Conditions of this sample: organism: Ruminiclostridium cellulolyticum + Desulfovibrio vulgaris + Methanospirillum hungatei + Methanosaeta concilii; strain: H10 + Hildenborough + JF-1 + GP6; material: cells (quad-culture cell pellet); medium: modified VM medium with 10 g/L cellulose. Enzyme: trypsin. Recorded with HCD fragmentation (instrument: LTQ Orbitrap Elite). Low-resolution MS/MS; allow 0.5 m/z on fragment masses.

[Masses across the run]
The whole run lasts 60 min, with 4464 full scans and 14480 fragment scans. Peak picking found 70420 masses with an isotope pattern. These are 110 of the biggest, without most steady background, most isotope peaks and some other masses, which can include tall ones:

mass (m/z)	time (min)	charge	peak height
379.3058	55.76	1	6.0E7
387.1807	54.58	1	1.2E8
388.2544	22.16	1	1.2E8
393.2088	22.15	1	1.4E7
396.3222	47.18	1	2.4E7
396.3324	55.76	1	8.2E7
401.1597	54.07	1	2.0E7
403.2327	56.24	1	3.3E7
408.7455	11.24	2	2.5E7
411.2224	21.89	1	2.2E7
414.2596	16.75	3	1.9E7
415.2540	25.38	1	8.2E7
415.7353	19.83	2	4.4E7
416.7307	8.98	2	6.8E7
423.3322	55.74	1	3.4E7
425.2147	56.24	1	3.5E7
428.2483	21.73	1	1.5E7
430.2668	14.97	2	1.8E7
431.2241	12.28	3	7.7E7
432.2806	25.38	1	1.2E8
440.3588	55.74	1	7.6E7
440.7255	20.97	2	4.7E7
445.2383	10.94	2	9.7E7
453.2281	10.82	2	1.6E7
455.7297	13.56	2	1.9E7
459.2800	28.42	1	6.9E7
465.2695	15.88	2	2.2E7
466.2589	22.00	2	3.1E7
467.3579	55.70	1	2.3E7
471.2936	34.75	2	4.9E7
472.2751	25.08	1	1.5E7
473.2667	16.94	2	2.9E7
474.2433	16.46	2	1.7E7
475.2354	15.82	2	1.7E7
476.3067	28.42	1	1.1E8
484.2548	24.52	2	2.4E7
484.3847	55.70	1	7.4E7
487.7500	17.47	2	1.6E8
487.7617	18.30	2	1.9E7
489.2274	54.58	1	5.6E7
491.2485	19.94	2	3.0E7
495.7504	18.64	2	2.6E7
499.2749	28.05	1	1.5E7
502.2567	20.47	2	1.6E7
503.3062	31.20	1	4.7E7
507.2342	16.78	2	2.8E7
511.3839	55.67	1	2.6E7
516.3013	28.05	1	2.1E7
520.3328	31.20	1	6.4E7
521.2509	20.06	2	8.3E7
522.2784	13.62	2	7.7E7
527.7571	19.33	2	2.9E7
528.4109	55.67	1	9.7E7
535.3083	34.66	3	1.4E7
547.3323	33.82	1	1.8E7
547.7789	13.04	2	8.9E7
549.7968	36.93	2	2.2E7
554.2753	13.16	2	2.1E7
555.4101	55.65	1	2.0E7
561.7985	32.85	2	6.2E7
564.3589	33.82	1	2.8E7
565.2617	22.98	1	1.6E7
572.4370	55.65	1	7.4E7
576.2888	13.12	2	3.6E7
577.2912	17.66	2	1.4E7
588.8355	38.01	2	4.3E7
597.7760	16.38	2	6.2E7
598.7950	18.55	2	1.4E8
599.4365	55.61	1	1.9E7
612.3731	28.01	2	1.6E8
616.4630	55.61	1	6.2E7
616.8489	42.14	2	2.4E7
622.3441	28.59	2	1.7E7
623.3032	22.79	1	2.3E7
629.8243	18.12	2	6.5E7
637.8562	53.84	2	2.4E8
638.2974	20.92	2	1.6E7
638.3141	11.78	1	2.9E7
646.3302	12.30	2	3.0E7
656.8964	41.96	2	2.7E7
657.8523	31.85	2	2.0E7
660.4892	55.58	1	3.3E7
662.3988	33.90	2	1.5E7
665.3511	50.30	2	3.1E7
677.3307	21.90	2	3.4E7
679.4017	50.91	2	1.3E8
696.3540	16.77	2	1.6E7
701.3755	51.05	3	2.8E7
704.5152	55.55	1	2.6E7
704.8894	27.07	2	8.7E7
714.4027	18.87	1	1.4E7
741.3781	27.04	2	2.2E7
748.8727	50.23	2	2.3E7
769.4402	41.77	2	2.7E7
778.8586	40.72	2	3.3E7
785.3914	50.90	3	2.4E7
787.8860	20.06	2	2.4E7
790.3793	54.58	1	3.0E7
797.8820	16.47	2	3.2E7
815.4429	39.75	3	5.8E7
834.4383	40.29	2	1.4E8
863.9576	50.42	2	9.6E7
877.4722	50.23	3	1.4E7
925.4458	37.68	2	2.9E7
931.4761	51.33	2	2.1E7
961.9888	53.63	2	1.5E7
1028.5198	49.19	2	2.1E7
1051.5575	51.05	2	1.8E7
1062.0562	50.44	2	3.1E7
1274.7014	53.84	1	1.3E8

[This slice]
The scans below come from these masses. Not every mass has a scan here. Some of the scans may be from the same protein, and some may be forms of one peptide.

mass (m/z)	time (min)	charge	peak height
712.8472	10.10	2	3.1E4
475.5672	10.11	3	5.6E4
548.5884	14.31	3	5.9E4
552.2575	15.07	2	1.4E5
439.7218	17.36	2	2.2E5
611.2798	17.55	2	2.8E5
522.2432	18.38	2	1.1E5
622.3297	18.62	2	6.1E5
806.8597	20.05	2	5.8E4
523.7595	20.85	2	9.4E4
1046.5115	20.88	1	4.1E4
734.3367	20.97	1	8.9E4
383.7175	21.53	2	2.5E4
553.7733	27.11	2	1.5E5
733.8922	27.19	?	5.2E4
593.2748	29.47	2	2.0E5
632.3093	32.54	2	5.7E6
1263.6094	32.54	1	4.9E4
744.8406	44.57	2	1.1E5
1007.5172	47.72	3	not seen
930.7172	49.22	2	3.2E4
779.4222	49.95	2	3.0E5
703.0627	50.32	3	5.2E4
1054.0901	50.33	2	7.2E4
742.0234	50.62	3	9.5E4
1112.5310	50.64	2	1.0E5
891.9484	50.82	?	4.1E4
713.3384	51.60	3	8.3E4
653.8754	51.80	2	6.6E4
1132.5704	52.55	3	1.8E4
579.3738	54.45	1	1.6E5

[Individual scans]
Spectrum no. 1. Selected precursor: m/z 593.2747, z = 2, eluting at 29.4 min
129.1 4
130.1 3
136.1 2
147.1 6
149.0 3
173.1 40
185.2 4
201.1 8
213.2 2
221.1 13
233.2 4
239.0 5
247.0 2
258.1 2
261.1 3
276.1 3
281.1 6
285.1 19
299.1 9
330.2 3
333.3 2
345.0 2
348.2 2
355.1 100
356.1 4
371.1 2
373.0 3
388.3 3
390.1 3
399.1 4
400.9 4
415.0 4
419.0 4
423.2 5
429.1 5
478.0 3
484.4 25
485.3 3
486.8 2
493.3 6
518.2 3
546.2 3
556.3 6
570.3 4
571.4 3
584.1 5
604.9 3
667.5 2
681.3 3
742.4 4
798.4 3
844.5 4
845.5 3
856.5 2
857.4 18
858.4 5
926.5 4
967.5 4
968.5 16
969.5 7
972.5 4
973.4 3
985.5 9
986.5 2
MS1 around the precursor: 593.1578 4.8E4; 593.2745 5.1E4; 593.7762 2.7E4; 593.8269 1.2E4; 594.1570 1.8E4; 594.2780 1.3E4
Candidate: SIQDGDFFEK (highly likely)
Source protein: 2,3-bisphosphoglycerate-independent phosphoglycerate mutase (gpmI, B8I4U4)
Annotation: y1-H2O+ (129.1), y1+ (147.1), a2+ (173.1), b2+ (201.1), y2-H2O+ (258.1), y2+ (276.1), y3+ (423.2), y8-H2O++ (484.4), y4+ (570.3), y6+ (742.4), y7+ (857.4), y7+ M+1 (858.4), y8-NH3+ (968.5), y8-NH3+ M+1 (969.5), y8+ (985.5), y8+ M+1 (986.5)

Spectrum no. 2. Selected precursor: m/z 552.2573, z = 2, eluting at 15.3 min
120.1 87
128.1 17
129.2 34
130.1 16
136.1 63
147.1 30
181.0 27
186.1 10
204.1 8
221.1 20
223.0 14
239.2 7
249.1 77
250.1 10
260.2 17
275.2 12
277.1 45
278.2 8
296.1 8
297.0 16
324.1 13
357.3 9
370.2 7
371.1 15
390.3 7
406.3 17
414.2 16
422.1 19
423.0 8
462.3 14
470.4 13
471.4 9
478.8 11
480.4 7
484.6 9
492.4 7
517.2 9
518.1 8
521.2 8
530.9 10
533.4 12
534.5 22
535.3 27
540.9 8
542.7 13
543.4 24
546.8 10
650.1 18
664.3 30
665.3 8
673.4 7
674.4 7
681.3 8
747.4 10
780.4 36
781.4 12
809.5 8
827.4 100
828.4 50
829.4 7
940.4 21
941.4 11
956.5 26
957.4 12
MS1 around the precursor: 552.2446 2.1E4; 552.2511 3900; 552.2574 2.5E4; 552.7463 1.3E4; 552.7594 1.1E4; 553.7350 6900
Candidate: FEYEEMKK (almost certain)
Source protein: DivIVA family protein (Ccel_0600, B8I757)
Annotation: y1-H2O+ (129.2), Y immonium (136.1), y1+ (147.1), a2+ (249.1), y2+ (275.2), b2+ (277.1), y3+ (406.3), y6++ (414.2), b3-H2O+ (422.1), y7++ (478.8), y4+ (535.3), prec-H2O++ (543.4), y5+ (664.3), y5+ M+1 (665.3), b5-NH3+ (681.3), y6+ (827.4), y6+ M+1 (828.4), b6+ (829.4), b7-NH3+ (940.4), b7-NH3+ M+1 (941.4), y7+ (956.5)

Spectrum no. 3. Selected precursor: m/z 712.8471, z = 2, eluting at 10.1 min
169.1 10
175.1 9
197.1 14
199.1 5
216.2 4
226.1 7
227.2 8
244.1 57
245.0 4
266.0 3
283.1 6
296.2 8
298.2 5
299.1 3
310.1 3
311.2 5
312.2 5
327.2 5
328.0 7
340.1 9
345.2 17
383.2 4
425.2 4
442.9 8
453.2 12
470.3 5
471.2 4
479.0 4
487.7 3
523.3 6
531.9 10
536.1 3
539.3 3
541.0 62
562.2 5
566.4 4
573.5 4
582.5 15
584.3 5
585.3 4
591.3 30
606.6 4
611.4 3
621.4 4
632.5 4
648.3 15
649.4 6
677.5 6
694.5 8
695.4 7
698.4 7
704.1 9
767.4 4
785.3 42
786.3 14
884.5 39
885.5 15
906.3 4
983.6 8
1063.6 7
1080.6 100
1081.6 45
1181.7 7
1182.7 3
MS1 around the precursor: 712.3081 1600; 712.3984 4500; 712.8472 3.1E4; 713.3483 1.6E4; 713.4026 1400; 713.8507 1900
Candidate: NETPVVSNNSAHR (almost certain)
Source protein: Aspartate-semialdehyde dehydrogenase (Ccel_2591, B8I6S7)
Annotation: y1+ (175.1), a2+ (216.2), b2-H2O+ (226.1), b2-NH3+ (227.2), b2+ (244.1), y2+ (312.2), b3-H2O+ (327.2), b3-NH3+ (328.0), b3+ (345.2), y3+ (383.2), b4-NH3+ (425.2), y8++ (442.9), y4-NH3+ (453.2), y4+ (470.3), b5-H2O+ (523.3), y10-H2O++ (531.9), y10++ (541.0), y11-H2O++ (582.5), y5+ (584.3), y11++ (591.3), y6+ (698.4), prec-H2O++ (704.1), y7-H2O+ (767.4), y7+ (785.3), y7+ M+1 (786.3), y8+ (884.5), y8+ M+1 (885.5), y9+ (983.6), y10-NH3+ (1063.6), y10+ (1080.6), y10+ M+1 (1081.6), y11+ (1181.7), y11+ M+1 (1182.7)

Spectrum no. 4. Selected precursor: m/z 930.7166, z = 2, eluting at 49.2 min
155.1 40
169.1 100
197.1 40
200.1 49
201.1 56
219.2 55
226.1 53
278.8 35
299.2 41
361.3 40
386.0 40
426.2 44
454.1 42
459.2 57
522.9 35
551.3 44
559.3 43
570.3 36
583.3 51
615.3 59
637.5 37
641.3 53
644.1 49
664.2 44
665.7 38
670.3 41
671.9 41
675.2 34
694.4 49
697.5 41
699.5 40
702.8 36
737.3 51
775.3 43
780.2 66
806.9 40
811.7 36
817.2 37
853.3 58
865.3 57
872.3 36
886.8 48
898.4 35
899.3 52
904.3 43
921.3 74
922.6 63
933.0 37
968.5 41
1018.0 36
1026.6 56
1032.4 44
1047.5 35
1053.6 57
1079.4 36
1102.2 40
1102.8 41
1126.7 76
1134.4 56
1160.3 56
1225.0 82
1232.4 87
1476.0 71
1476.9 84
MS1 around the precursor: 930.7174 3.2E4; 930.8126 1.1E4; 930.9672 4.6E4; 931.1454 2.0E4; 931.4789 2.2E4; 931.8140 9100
Candidate: no reliable match

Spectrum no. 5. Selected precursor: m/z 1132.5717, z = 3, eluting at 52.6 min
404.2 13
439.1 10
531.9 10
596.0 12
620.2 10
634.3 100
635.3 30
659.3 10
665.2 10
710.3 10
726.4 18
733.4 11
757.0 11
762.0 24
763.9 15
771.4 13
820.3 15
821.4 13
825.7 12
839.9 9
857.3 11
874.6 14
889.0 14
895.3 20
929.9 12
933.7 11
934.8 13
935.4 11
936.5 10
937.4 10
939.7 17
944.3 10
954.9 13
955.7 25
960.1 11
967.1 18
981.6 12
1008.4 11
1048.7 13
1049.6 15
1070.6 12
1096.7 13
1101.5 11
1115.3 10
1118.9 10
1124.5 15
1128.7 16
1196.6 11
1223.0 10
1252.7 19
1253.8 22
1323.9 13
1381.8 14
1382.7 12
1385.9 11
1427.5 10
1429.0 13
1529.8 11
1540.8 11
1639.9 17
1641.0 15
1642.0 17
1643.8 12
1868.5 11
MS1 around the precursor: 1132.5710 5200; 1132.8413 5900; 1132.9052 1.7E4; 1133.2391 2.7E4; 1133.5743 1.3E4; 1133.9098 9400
Candidate: LVSVTDRPIQSGDTAVIDFEGFIDSVPFEGGK (almost certain)
Source protein: Trigger factor (tig, B8I8F4)
Annotation: y6+ (634.3), y6+ M+1 (635.3), y7+ (733.4), b7+ or b15++ (771.4), y8+ or b16++ (820.3), b18++ (934.8), y9+ (935.4), b9+ (981.6), b19++ (1008.4), y10+ (1048.7), b21++ (1101.5), b11+ (1196.6), y12+ (1252.7), b12+ (1253.8), y13+ or b26++ (1381.8), b15+ (1540.8), b16+ (1639.9), b16+ M+1 (1641.0), y31++ (1642.0), y15+ (1643.8)

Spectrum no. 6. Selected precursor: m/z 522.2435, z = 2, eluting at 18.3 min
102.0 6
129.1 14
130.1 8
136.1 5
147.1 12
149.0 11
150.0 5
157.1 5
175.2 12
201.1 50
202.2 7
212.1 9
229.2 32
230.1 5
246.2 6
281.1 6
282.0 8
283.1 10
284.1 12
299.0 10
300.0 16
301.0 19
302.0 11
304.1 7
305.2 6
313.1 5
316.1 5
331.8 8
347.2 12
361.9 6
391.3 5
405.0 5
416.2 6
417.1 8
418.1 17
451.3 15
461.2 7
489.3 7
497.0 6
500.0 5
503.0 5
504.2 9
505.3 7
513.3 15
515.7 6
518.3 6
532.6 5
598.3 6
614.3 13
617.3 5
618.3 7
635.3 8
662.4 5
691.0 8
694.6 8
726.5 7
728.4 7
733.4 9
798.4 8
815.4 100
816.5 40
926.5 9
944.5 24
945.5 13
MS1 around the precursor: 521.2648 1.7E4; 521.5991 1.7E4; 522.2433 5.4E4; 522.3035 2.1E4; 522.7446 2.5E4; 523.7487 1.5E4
Candidate: VESNYFER (almost certain)
Source protein: Probable pectate lyase C (Ccel_2243, B8I4T1)
Annotation: Y immonium (136.1), y1-H2O+ (157.1), y1+ (175.2), a2+ (201.1), b2-NH3+ (212.1), b2+ (229.2), y2+ (304.1), b3+ (316.1), y3+ (451.3), prec-H2O++ (513.3), y4+ (614.3), y5+ (728.4), y6-NH3+ (798.4), y6+ (815.4), y6+ M+1 (816.5), y7-H2O+ (926.5), y7+ (944.5), y7+ M+1 (945.5)

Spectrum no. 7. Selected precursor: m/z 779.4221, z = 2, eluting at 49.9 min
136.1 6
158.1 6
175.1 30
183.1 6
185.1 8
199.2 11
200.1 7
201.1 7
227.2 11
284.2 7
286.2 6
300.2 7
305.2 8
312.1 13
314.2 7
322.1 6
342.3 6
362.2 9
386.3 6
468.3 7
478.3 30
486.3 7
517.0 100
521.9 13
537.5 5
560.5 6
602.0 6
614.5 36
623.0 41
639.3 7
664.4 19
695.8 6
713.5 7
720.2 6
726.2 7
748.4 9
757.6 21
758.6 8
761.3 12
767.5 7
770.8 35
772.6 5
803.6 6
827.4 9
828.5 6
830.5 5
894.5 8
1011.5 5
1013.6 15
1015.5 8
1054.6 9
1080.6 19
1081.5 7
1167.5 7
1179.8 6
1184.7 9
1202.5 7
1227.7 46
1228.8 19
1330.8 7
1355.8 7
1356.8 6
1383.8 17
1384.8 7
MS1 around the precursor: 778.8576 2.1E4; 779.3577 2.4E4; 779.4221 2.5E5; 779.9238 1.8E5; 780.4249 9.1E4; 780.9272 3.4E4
Candidate: no peptide assigned

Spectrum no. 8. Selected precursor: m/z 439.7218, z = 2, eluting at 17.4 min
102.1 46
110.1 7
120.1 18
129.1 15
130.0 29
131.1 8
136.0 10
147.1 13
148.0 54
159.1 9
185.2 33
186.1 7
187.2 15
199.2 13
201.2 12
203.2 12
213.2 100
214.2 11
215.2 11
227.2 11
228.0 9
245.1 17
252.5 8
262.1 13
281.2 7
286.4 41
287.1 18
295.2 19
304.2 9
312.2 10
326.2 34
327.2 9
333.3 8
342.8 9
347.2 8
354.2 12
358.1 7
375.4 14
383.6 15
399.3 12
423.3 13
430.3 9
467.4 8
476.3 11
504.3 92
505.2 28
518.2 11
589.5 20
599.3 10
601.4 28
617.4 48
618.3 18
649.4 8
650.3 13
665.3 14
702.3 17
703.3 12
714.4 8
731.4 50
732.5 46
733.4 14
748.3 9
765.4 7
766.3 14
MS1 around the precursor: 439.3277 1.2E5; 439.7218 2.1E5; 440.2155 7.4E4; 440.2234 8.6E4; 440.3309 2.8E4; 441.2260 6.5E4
Candidate: FRAELNE (more likely than not); alternatively NFIENNK (less likely)
Source protein: Integration host factor subunit alpha (hup-1, Q72F19, Nitratidesulfovibrio vulgaris), if the peptide is right
Annotation for the leading candidate: y1+ (148.0), y2+ (262.1), b2+ (304.2), a3+ (347.2), b3+ or y3+ (375.4), y4+ (504.3), y4+ M+1 (505.2), b5+ (617.4), b5+ M+1 (618.3), b6-NH3+ or y6-NH3+ (714.4), y6+ (731.4)

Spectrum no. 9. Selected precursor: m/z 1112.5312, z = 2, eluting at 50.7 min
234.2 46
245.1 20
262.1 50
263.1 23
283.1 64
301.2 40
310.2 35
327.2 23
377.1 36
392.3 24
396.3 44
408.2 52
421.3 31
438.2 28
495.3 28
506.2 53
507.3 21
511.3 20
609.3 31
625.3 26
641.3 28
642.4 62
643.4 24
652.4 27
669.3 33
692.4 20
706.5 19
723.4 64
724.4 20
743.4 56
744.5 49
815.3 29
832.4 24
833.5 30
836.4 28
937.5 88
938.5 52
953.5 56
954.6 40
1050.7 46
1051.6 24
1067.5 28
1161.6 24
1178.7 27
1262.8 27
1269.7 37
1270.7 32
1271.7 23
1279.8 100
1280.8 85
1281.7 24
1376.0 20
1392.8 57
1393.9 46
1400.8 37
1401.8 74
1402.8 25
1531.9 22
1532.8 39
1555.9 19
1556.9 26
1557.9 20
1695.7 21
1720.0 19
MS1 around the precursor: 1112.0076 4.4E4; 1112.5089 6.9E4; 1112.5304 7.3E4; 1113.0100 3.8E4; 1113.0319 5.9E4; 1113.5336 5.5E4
Candidate: NFDEYYITQITLNNSNFK (almost certain)
Source protein: Lipoprotein (Ccel_1563, B8I2C2)
Annotation: a2+ (234.2), b2-NH3+ (245.1), b2+ (262.1), b3+ (377.1), y3+ (408.2), y4+ (495.3), b4+ (506.2), b4+ M+1 (507.3), y5+ (609.3), a5+ (641.3), b5-NH3+ (652.4), b5+ (669.3), y6+ (723.4), y6+ M+1 (724.4), b6-NH3+ (815.3), b6+ (832.4), y7+ (836.4), y8+ (937.5), y8+ M+1 (938.5), y9+ (1050.7), y9+ M+1 (1051.6), y10-NH3+ (1161.6), y10+ (1178.7), y11-NH3+ (1262.8), y11+ (1279.8), y11+ M+1 (1280.8), y12+ (1392.8), y12+ M+1 (1393.9), y13+ (1555.9)

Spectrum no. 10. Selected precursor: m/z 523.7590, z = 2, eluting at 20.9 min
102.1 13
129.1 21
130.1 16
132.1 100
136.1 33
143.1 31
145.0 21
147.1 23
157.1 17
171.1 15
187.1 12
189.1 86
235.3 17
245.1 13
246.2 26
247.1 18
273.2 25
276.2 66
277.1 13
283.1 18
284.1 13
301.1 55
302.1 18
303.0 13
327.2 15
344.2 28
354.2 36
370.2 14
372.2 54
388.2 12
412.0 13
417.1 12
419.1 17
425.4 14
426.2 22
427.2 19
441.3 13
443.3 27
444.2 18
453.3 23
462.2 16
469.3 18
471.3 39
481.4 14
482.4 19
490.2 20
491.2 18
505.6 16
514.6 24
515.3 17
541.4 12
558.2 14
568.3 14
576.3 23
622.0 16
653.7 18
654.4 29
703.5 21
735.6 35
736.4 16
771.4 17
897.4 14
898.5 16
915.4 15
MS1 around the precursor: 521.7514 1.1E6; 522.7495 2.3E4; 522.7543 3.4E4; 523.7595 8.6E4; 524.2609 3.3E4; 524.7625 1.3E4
Candidate: VGSGAVNGESGL (almost certain)
Source protein: Probable pectate lyase C (Ccel_2243, B8I4T1)
Annotation: a2+ (129.1), y1+ (132.1), b2+ (157.1), y2-H2O+ (171.1), y2+ (189.1), a4+ (273.2), y3+ (276.2), b4-H2O+ (283.1), b4+ (301.1), a5+ (344.2), b5-H2O+ (354.2), b5+ (372.2), b6-H2O+ (453.3), y5+ (462.2), b6+ (471.3), y6-H2O+ (558.2), b7-NH3+ (568.3), y6+ (576.3), b9+ (771.4), b11-H2O+ (897.4), b11+ (915.4)

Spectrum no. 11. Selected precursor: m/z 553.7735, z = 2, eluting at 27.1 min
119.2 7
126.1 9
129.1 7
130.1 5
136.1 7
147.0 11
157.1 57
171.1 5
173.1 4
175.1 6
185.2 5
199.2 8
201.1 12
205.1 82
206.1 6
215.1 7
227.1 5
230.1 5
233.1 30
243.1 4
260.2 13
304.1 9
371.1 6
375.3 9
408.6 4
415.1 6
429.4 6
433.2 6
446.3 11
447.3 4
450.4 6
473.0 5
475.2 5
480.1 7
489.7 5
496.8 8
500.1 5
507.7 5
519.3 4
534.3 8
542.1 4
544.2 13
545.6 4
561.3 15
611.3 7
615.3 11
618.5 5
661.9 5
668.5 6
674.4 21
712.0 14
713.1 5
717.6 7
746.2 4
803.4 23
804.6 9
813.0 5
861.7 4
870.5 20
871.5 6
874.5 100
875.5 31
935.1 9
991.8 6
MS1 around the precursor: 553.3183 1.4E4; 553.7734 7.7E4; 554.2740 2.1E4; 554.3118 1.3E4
Candidate: TMAEIDADLK (almost certain)
Source protein: dITP/XTP pyrophosphatase (Ccel_1353, B8I1A9)
Annotation: y1-H2O+ (129.1), y1+ (147.0), a2+ (205.1), b2-H2O+ (215.1), b2+ (233.1), y2-NH3+ (243.1), y2+ (260.2), b3+ (304.1), y3+ (375.3), b4-H2O+ (415.1), b4+ (433.2), y4+ (446.3), y4+ M+1 (447.3), y5+ (561.3), y6+ (674.4), y7+ (803.4), y7+ M+1 (804.6), y8+ (874.5), y8+ M+1 (875.5)

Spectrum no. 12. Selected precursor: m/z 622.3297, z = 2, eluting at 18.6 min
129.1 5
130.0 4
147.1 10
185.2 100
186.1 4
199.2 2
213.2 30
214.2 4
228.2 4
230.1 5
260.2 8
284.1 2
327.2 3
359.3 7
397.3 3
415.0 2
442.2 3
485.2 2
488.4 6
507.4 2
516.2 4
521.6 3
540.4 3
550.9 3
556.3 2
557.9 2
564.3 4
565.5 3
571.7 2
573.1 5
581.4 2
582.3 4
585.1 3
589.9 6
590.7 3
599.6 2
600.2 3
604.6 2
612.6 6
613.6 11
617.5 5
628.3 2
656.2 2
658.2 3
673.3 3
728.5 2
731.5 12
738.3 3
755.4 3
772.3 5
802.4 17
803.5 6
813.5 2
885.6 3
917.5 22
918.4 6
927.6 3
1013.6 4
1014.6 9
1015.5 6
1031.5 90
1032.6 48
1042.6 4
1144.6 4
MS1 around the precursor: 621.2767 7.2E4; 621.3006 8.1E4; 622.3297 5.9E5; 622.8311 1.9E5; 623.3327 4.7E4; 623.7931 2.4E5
Candidate: VINDANQ(deam)EVIK (more likely than not); alternatively VINDAN(deam)QEVIK (less likely)
Source protein: DivIVA family protein (Ccel_0600, B8I757)
Annotation for the leading candidate: y1-H2O+ (129.1), y1+ (147.1), a2+ (185.2), b2+ (213.2), y2+ (260.2), b3+ (327.2), y3+ (359.3), b4+ (442.2), y4+ (488.4), y9++ (516.2), prec-H2O++ (613.6), y6+ (731.5), b7-H2O+ (738.3), y7+ (802.4), y7+ M+1 (803.5), y8+ (917.5), y8+ M+1 (918.4), y9-NH3+ (1014.6), y9-NH3+ M+1 (1015.5), y9+ (1031.5), y9+ M+1 (1032.6), y10+ (1144.6)

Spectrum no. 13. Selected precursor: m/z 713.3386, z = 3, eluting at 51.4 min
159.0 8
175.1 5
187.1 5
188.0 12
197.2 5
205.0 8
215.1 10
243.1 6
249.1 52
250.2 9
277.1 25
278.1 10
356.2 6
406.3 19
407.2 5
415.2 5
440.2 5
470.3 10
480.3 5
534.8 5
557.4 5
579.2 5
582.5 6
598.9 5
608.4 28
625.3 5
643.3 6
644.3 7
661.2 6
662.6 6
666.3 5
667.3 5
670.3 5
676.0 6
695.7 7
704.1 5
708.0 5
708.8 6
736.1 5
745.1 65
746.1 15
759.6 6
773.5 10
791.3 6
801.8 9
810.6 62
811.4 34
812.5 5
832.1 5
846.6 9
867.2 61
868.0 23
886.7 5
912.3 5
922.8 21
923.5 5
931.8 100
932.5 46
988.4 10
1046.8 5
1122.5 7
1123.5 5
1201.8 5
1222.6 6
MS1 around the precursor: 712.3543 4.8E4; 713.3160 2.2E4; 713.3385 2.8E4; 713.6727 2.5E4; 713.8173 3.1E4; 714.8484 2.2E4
Candidate: YLEIMGTDFEGFREQFR (almost certain)
Source protein: Trigger factor (tig, B8I8F4)
Annotation: y1+ (175.1), a2+ (249.1), b2+ (277.1), b3+ (406.3), b3+ M+1 (407.2), y7++ (470.3), y4+ (579.2), y9++ (608.4), y12++ (745.1), y13-H2O++ or y13-NH3++ (801.8), y13++ (810.6), y14++ (867.2), b8+ (923.5), y15++ (931.8), y16++ (988.4)

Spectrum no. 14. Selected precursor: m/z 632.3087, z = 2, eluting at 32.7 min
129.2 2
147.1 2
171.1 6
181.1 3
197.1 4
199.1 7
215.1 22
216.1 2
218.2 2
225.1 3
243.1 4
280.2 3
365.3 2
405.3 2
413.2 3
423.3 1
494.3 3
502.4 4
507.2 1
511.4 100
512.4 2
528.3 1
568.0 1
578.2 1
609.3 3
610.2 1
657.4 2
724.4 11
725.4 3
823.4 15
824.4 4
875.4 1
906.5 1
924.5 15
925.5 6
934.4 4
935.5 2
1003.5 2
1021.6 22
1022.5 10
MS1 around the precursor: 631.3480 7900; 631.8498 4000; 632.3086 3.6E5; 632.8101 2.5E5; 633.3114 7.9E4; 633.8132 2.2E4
Candidate: ELPTVDDEFAK (almost certain)
Source protein: Trigger factor (tig, B8I8F4)
Annotation: y1-H2O+ (129.2), y1+ (147.1), a2+ (215.1), y2+ (218.2), b2-H2O+ (225.1), b2+ (243.1), y3+ (365.3), a4+ (413.2), y4+ (494.3), y9-H2O++ (502.4), y9++ (511.4), y5+ (609.3), y5+ M+1 (610.2), y6+ (724.4), y6+ M+1 (725.4), y7+ (823.4), y7+ M+1 (824.4), y8-H2O+ (906.5), y8+ (924.5), y8+ M+1 (925.5), y9-H2O+ (1003.5), y9+ (1021.6), y9+ M+1 (1022.5)

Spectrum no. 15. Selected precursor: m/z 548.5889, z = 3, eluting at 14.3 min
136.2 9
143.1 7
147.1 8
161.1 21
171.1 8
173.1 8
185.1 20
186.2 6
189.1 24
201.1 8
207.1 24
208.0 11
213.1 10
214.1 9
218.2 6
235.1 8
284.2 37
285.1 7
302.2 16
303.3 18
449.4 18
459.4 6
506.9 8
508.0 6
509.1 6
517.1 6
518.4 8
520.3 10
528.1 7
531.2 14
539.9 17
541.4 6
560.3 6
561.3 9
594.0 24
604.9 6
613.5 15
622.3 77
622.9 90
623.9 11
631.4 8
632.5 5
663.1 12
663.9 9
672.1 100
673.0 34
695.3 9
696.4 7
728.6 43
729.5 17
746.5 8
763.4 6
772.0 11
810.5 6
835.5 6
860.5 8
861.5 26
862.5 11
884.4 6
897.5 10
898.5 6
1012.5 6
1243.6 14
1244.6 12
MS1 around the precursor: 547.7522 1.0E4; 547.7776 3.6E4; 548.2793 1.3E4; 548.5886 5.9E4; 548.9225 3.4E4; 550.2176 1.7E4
Candidate: TSLVGSSDSDNYDRK (almost certain)
Source protein: Probable pectate lyase C (Ccel_2243, B8I4T1)
Annotation: Y immonium (136.2), y1+ (147.1), a2+ (161.1), b2-H2O+ (171.1), b2+ (189.1), b3-H2O+ (284.2), b3+ (302.2), y2+ (303.3), y7++ (449.4), y8++ (506.9), y9-H2O++ (541.4), y10++ (594.0), b12-H2O++ (604.9), y11-H2O++ or b12++ (613.5), y11++ (622.3), y12++ (672.1), y5+ (695.3), y13++ (728.6), y14++ (772.0), y6+ (810.5), y7+ (897.5), y7+ M+1 (898.5), y8+ (1012.5), y11+ (1243.6), y11+ M+1 (1244.6)

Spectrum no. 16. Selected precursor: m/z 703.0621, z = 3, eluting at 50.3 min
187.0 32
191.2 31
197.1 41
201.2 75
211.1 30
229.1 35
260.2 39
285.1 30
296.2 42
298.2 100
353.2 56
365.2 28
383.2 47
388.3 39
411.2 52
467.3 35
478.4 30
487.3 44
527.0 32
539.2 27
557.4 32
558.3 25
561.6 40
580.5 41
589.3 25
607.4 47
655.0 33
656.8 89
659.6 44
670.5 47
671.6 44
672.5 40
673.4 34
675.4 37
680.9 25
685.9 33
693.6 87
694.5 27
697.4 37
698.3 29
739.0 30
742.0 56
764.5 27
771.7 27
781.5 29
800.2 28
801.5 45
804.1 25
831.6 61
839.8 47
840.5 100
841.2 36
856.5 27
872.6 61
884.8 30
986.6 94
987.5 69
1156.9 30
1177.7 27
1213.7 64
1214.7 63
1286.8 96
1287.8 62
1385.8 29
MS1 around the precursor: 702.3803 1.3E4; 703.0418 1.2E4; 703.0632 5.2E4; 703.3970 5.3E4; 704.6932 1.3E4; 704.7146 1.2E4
Candidate: EVSIPVVGIGGINAENAVQLK (almost certain)
Source protein: Thiamine-phosphate synthase (thiE, B8I3J4)
Annotation: a2+ (201.2), b2-H2O+ (211.1), b2+ (229.1), y2+ (260.2), b3-H2O+ (298.2), y3+ (388.3), b10-H2O++ (467.3), y4+ (487.3), b12++ (561.6), y12++ or b6-H2O+ (607.4), prec-H2O+++ (697.4), y15++ (742.0), b8-NH3+ (764.5), b8+ (781.5), y7+ (801.5), y17++ (840.5), y8+ (872.6), y9+ (986.6), y9+ M+1 (987.5), y12+ (1213.7)

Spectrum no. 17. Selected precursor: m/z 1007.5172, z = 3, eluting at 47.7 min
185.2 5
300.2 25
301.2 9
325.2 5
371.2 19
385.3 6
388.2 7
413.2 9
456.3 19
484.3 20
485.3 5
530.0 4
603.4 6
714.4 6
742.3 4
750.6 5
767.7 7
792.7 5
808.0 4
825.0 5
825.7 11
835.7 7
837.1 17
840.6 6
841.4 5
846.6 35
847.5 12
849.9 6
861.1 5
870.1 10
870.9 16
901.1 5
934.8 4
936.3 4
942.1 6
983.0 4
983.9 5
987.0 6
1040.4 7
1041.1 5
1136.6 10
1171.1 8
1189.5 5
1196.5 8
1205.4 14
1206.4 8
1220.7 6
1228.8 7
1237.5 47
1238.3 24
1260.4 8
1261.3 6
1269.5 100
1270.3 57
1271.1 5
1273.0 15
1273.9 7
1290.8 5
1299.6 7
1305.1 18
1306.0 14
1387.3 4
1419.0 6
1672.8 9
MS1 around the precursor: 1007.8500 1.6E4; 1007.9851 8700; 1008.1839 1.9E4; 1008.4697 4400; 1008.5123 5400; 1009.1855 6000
Candidate: LADLAPTMLDIM(ox)GIDKPAQM(diox)TGTSLLQK (less likely); alternatively LADLAPTM(ox)LDIMGIDKPAQM(diox)TGTSLLQK (less likely)
Source protein: 2,3-bisphosphoglycerate-independent phosphoglycerate mutase (gpmI, B8I4U4), if the peptide is right
Annotation for the leading candidate: b2+ (185.2), b3+ (300.2), y3-NH3+ (371.2), a4+ (385.3), y3+ (388.2), b4+ (413.2), a5+ (456.3), b5+ (484.3), b5+ M+1 (485.3), y23+++ (846.6), y24+++ (870.1), b18++ (942.1), b11-H2O+ (1136.6), y22++ (1220.7), b24++ or y23-H2O++ (1260.4), y23++ (1269.5), y24++ (1305.1), y26++ (1419.0)

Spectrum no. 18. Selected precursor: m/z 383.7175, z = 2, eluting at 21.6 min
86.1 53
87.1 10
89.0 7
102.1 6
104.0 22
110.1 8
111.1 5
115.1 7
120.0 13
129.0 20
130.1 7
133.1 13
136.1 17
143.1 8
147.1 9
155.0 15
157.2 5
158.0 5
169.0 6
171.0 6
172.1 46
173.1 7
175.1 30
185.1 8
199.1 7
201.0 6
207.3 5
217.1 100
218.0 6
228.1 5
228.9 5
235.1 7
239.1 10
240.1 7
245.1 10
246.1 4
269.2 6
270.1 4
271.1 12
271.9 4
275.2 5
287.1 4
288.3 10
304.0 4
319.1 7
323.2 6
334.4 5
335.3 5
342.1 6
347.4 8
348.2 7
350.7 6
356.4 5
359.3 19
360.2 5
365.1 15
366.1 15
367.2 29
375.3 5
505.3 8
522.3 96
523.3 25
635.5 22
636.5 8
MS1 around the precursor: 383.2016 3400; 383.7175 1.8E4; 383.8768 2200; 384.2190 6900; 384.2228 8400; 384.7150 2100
Candidate: none found

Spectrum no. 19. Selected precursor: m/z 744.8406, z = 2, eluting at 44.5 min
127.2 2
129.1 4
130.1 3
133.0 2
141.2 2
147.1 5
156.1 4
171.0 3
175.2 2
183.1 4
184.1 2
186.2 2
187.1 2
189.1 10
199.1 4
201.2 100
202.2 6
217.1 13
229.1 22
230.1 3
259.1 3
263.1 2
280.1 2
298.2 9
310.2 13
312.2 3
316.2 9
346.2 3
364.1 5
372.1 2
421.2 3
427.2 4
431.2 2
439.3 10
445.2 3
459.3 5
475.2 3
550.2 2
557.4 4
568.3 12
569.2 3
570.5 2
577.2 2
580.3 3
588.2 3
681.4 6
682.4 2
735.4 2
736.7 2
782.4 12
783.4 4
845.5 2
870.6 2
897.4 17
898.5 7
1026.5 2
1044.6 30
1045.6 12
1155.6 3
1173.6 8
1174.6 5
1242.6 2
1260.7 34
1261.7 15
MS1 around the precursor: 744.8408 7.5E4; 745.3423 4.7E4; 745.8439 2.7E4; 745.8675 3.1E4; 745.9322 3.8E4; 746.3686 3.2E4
Candidate: DISEFDTLEEYK (almost certain)
Source protein: Trigger factor (tig, B8I8F4)
Annotation: y1-H2O+ (129.1), y1+ (147.1), a2+ (201.2), b2+ (229.1), b3-H2O+ (298.2), y2+ (310.2), b3+ (316.2), y3-H2O+ (421.2), b4-H2O+ (427.2), y3+ (439.3), b4+ (445.2), y4-H2O+ (550.2), y4+ (568.3), y4+ M+1 (569.2), y5+ (681.4), y5+ M+1 (682.4), y6+ (782.4), y6+ M+1 (783.4), y7+ (897.4), y7+ M+1 (898.5), y8-H2O+ (1026.5), y8+ (1044.6), y8+ M+1 (1045.6), y9-H2O+ (1155.6), y9+ (1173.6), y9+ M+1 (1174.6), y10-H2O+ (1242.6), y10+ (1260.7), y10+ M+1 (1261.7)

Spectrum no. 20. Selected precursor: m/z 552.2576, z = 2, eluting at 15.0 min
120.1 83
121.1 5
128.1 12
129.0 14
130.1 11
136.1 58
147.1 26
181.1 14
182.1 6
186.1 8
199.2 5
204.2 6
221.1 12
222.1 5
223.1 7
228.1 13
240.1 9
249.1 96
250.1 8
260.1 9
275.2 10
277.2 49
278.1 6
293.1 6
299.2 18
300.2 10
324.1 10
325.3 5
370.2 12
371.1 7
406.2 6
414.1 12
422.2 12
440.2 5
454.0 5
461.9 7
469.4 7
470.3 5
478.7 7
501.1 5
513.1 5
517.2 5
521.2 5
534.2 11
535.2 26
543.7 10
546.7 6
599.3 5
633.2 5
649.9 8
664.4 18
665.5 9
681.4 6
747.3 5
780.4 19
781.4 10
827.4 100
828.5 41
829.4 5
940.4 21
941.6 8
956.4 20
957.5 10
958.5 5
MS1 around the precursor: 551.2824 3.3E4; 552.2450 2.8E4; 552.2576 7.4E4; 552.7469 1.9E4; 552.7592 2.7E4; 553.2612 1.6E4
The same precursor as scan 2 and at about the same time. Shared peaks include that scan's y1+, y2+, y3+, y4+, y5+, y6+, y6++ and y7+.
Candidate: FEYEEMKK (almost certain)
Source protein: DivIVA family protein (Ccel_0600, B8I757)
Annotation: y1-H2O+ (129.0), Y immonium (136.1), y1+ (147.1), a2+ (249.1), y2+ (275.2), b2+ (277.2), y3+ (406.2), y6++ (414.1), b3-H2O+ (422.2), b3+ (440.2), y4-H2O+ (517.2), y4+ (535.2), y5+ (664.4), y5+ M+1 (665.5), y6+ (827.4), y6+ M+1 (828.5), b7-NH3+ (940.4), b7-NH3+ M+1 (941.6), y7+ (956.4)

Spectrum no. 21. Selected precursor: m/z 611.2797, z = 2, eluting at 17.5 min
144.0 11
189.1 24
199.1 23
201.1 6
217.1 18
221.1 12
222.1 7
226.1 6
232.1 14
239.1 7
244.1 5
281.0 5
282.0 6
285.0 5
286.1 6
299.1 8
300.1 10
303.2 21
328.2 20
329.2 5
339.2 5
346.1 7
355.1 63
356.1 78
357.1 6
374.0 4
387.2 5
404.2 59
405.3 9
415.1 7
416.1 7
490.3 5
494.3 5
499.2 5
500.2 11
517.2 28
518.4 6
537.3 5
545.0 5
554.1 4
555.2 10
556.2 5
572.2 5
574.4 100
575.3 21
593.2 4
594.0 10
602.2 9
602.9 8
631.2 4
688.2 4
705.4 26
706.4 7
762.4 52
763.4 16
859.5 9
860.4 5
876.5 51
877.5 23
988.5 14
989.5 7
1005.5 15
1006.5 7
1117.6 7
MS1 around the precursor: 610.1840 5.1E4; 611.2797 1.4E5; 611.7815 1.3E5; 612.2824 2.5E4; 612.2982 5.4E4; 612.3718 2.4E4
Candidate: DTENGMGITAGR (almost certain)
Source protein: Aspartate-semialdehyde dehydrogenase (Ccel_2591, B8I6S7)
Annotation: a2+ (189.1), b2-H2O+ (199.1), b2+ (217.1), y2+ (232.1), y3+ (303.2), b3-H2O+ (328.2), b3+ (346.1), y4-NH3+ (387.2), y4+ (404.2), y4+ M+1 (405.3), b5-H2O+ (499.2), b5-NH3+ (500.2), b5+ or y5+ (517.2), y6+ (574.4), y6+ M+1 (575.3), prec-H2O++ (602.2), b6-NH3+ (631.2), b7-NH3+ (688.2), y7+ (705.4), y7+ M+1 (706.4), y8+ (762.4), y8+ M+1 (763.4), y9-NH3+ (859.5), y9-NH3+ M+1 (860.4), y9+ (876.5), y9+ M+1 (877.5), y10-NH3+ (988.5), y10-NH3+ M+1 (989.5), y10+ (1005.5), y10+ M+1 (1006.5)

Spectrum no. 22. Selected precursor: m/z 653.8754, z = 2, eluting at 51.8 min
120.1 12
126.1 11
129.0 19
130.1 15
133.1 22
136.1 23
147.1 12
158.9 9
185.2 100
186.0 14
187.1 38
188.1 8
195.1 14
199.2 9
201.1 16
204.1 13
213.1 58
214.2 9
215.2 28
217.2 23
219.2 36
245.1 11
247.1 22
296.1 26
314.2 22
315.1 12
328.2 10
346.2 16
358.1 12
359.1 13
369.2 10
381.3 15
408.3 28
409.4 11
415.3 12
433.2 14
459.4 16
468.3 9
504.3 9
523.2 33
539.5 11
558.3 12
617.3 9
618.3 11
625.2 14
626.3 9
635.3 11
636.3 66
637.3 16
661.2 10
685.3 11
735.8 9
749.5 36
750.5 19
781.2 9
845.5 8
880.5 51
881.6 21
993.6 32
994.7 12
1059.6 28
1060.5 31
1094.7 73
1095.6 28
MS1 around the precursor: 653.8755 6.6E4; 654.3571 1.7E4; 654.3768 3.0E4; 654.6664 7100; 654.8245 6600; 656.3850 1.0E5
Candidate: LVTLMILDGFGK (almost certain)
Source protein: 2,3-bisphosphoglycerate-independent phosphoglycerate mutase (gpmI, B8I4U4)
Annotation: F immonium (120.1), y1-H2O+ (129.0), y1+ (147.1), a2+ (185.2), y2-NH3+ (187.1), b2-H2O+ (195.1), y2+ (204.1), b2+ (213.1), b3-H2O+ (296.1), b3+ (314.2), y4+ (408.3), y4+ M+1 (409.4), y5+ (523.2), b5+ (558.3), y6-H2O+ (618.3), y6+ (636.3), y6+ M+1 (637.3), y7+ (749.5), y7+ M+1 (750.5), y8+ (880.5), y9+ (993.6), y9+ M+1 (994.7), y10+ (1094.7), y10+ M+1 (1095.6)

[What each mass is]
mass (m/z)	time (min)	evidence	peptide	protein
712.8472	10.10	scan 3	NETPVVSNNSAHR	Aspartate-semialdehyde dehydrogenase (B8I6S7)
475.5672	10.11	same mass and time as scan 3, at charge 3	NETPVVSNNSAHR	Aspartate-semialdehyde dehydrogenase (B8I6S7)
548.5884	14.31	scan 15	TSLVGSSDSDNYDRK	Probable pectate lyase C (B8I4T1)
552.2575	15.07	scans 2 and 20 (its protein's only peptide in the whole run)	FEYEEMKK	DivIVA family protein (B8I757) (rests on one peptide)
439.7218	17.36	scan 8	FRAELNE (uncertain)	hup-1, if the peptide is right
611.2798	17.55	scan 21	DTENGMGITAGR	Aspartate-semialdehyde dehydrogenase (B8I6S7)
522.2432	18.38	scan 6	VESNYFER	Probable pectate lyase C (B8I4T1)
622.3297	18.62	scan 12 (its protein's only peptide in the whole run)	VINDANQ(deam)EVIK (site uncertain)	DivIVA family protein (B8I757) (rests on one peptide)
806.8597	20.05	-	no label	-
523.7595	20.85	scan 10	VGSGAVNGESGL	Probable pectate lyase C (B8I4T1)
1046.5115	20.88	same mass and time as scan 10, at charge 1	VGSGAVNGESGL	Probable pectate lyase C (B8I4T1)
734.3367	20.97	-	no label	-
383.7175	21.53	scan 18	no label	-
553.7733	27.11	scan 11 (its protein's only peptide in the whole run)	TMAEIDADLK	dITP/XTP pyrophosphatase (B8I1A9) (rests on one peptide)
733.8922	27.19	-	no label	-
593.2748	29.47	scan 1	SIQDGDFFEK	gpmI
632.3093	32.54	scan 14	ELPTVDDEFAK	tig
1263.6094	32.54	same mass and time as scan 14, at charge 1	ELPTVDDEFAK	tig
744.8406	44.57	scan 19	DISEFDTLEEYK	tig
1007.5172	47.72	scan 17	LADLAPTMLDIM(ox)GIDKPAQM(diox)TGTSLLQK (only a guess)	gpmI, if the peptide is right
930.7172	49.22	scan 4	no label	-
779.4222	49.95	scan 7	no label	-
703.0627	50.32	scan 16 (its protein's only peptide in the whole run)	EVSIPVVGIGGINAENAVQLK	thiE (rests on one peptide)
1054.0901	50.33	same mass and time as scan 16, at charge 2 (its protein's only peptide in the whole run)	EVSIPVVGIGGINAENAVQLK	thiE (rests on one peptide)
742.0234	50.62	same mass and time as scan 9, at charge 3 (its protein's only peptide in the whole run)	NFDEYYITQITLNNSNFK	Lipoprotein (B8I2C2) (rests on one peptide)
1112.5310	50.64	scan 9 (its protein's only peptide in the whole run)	NFDEYYITQITLNNSNFK	Lipoprotein (B8I2C2) (rests on one peptide)
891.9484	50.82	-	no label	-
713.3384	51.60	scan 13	YLEIMGTDFEGFREQFR	tig
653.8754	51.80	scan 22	LVTLMILDGFGK	gpmI
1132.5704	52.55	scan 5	LVSVTDRPIQSGDTAVIDFEGFIDSVPFEGGK	tig
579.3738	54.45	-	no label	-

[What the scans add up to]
- Scans 1 and 22: 2 peptides of 2,3-bisphosphoglycerate-independent phosphoglycerate mutase (gpmI, B8I4U4). These scans cover residues 5-16 and 85-94 of its 511 residues. Scan 17 may belong here too.
- Scans 2, 12 and 20: 2 peptides of DivIVA family protein (Ccel_0600, B8I757). These scans cover residues 103-113 and 116-123 of its 154 residues.
- Scans 3 and 21: 2 peptides of Aspartate-semialdehyde dehydrogenase (Ccel_2591, B8I6S7). These scans cover residues 106-118 and 308-319 of its 361 residues.
- Scans 5, 13, 14 and 19: 4 peptides of Trigger factor (tig, B8I8F4). These scans cover residues 152-183, 246-268 and 333-349 of its 428 residues.
- Scans 6, 10 and 15: 3 peptides of Probable pectate lyase C (Ccel_2243, B8I4T1). These scans cover residues 212-226 and 274-293 of its 462 residues.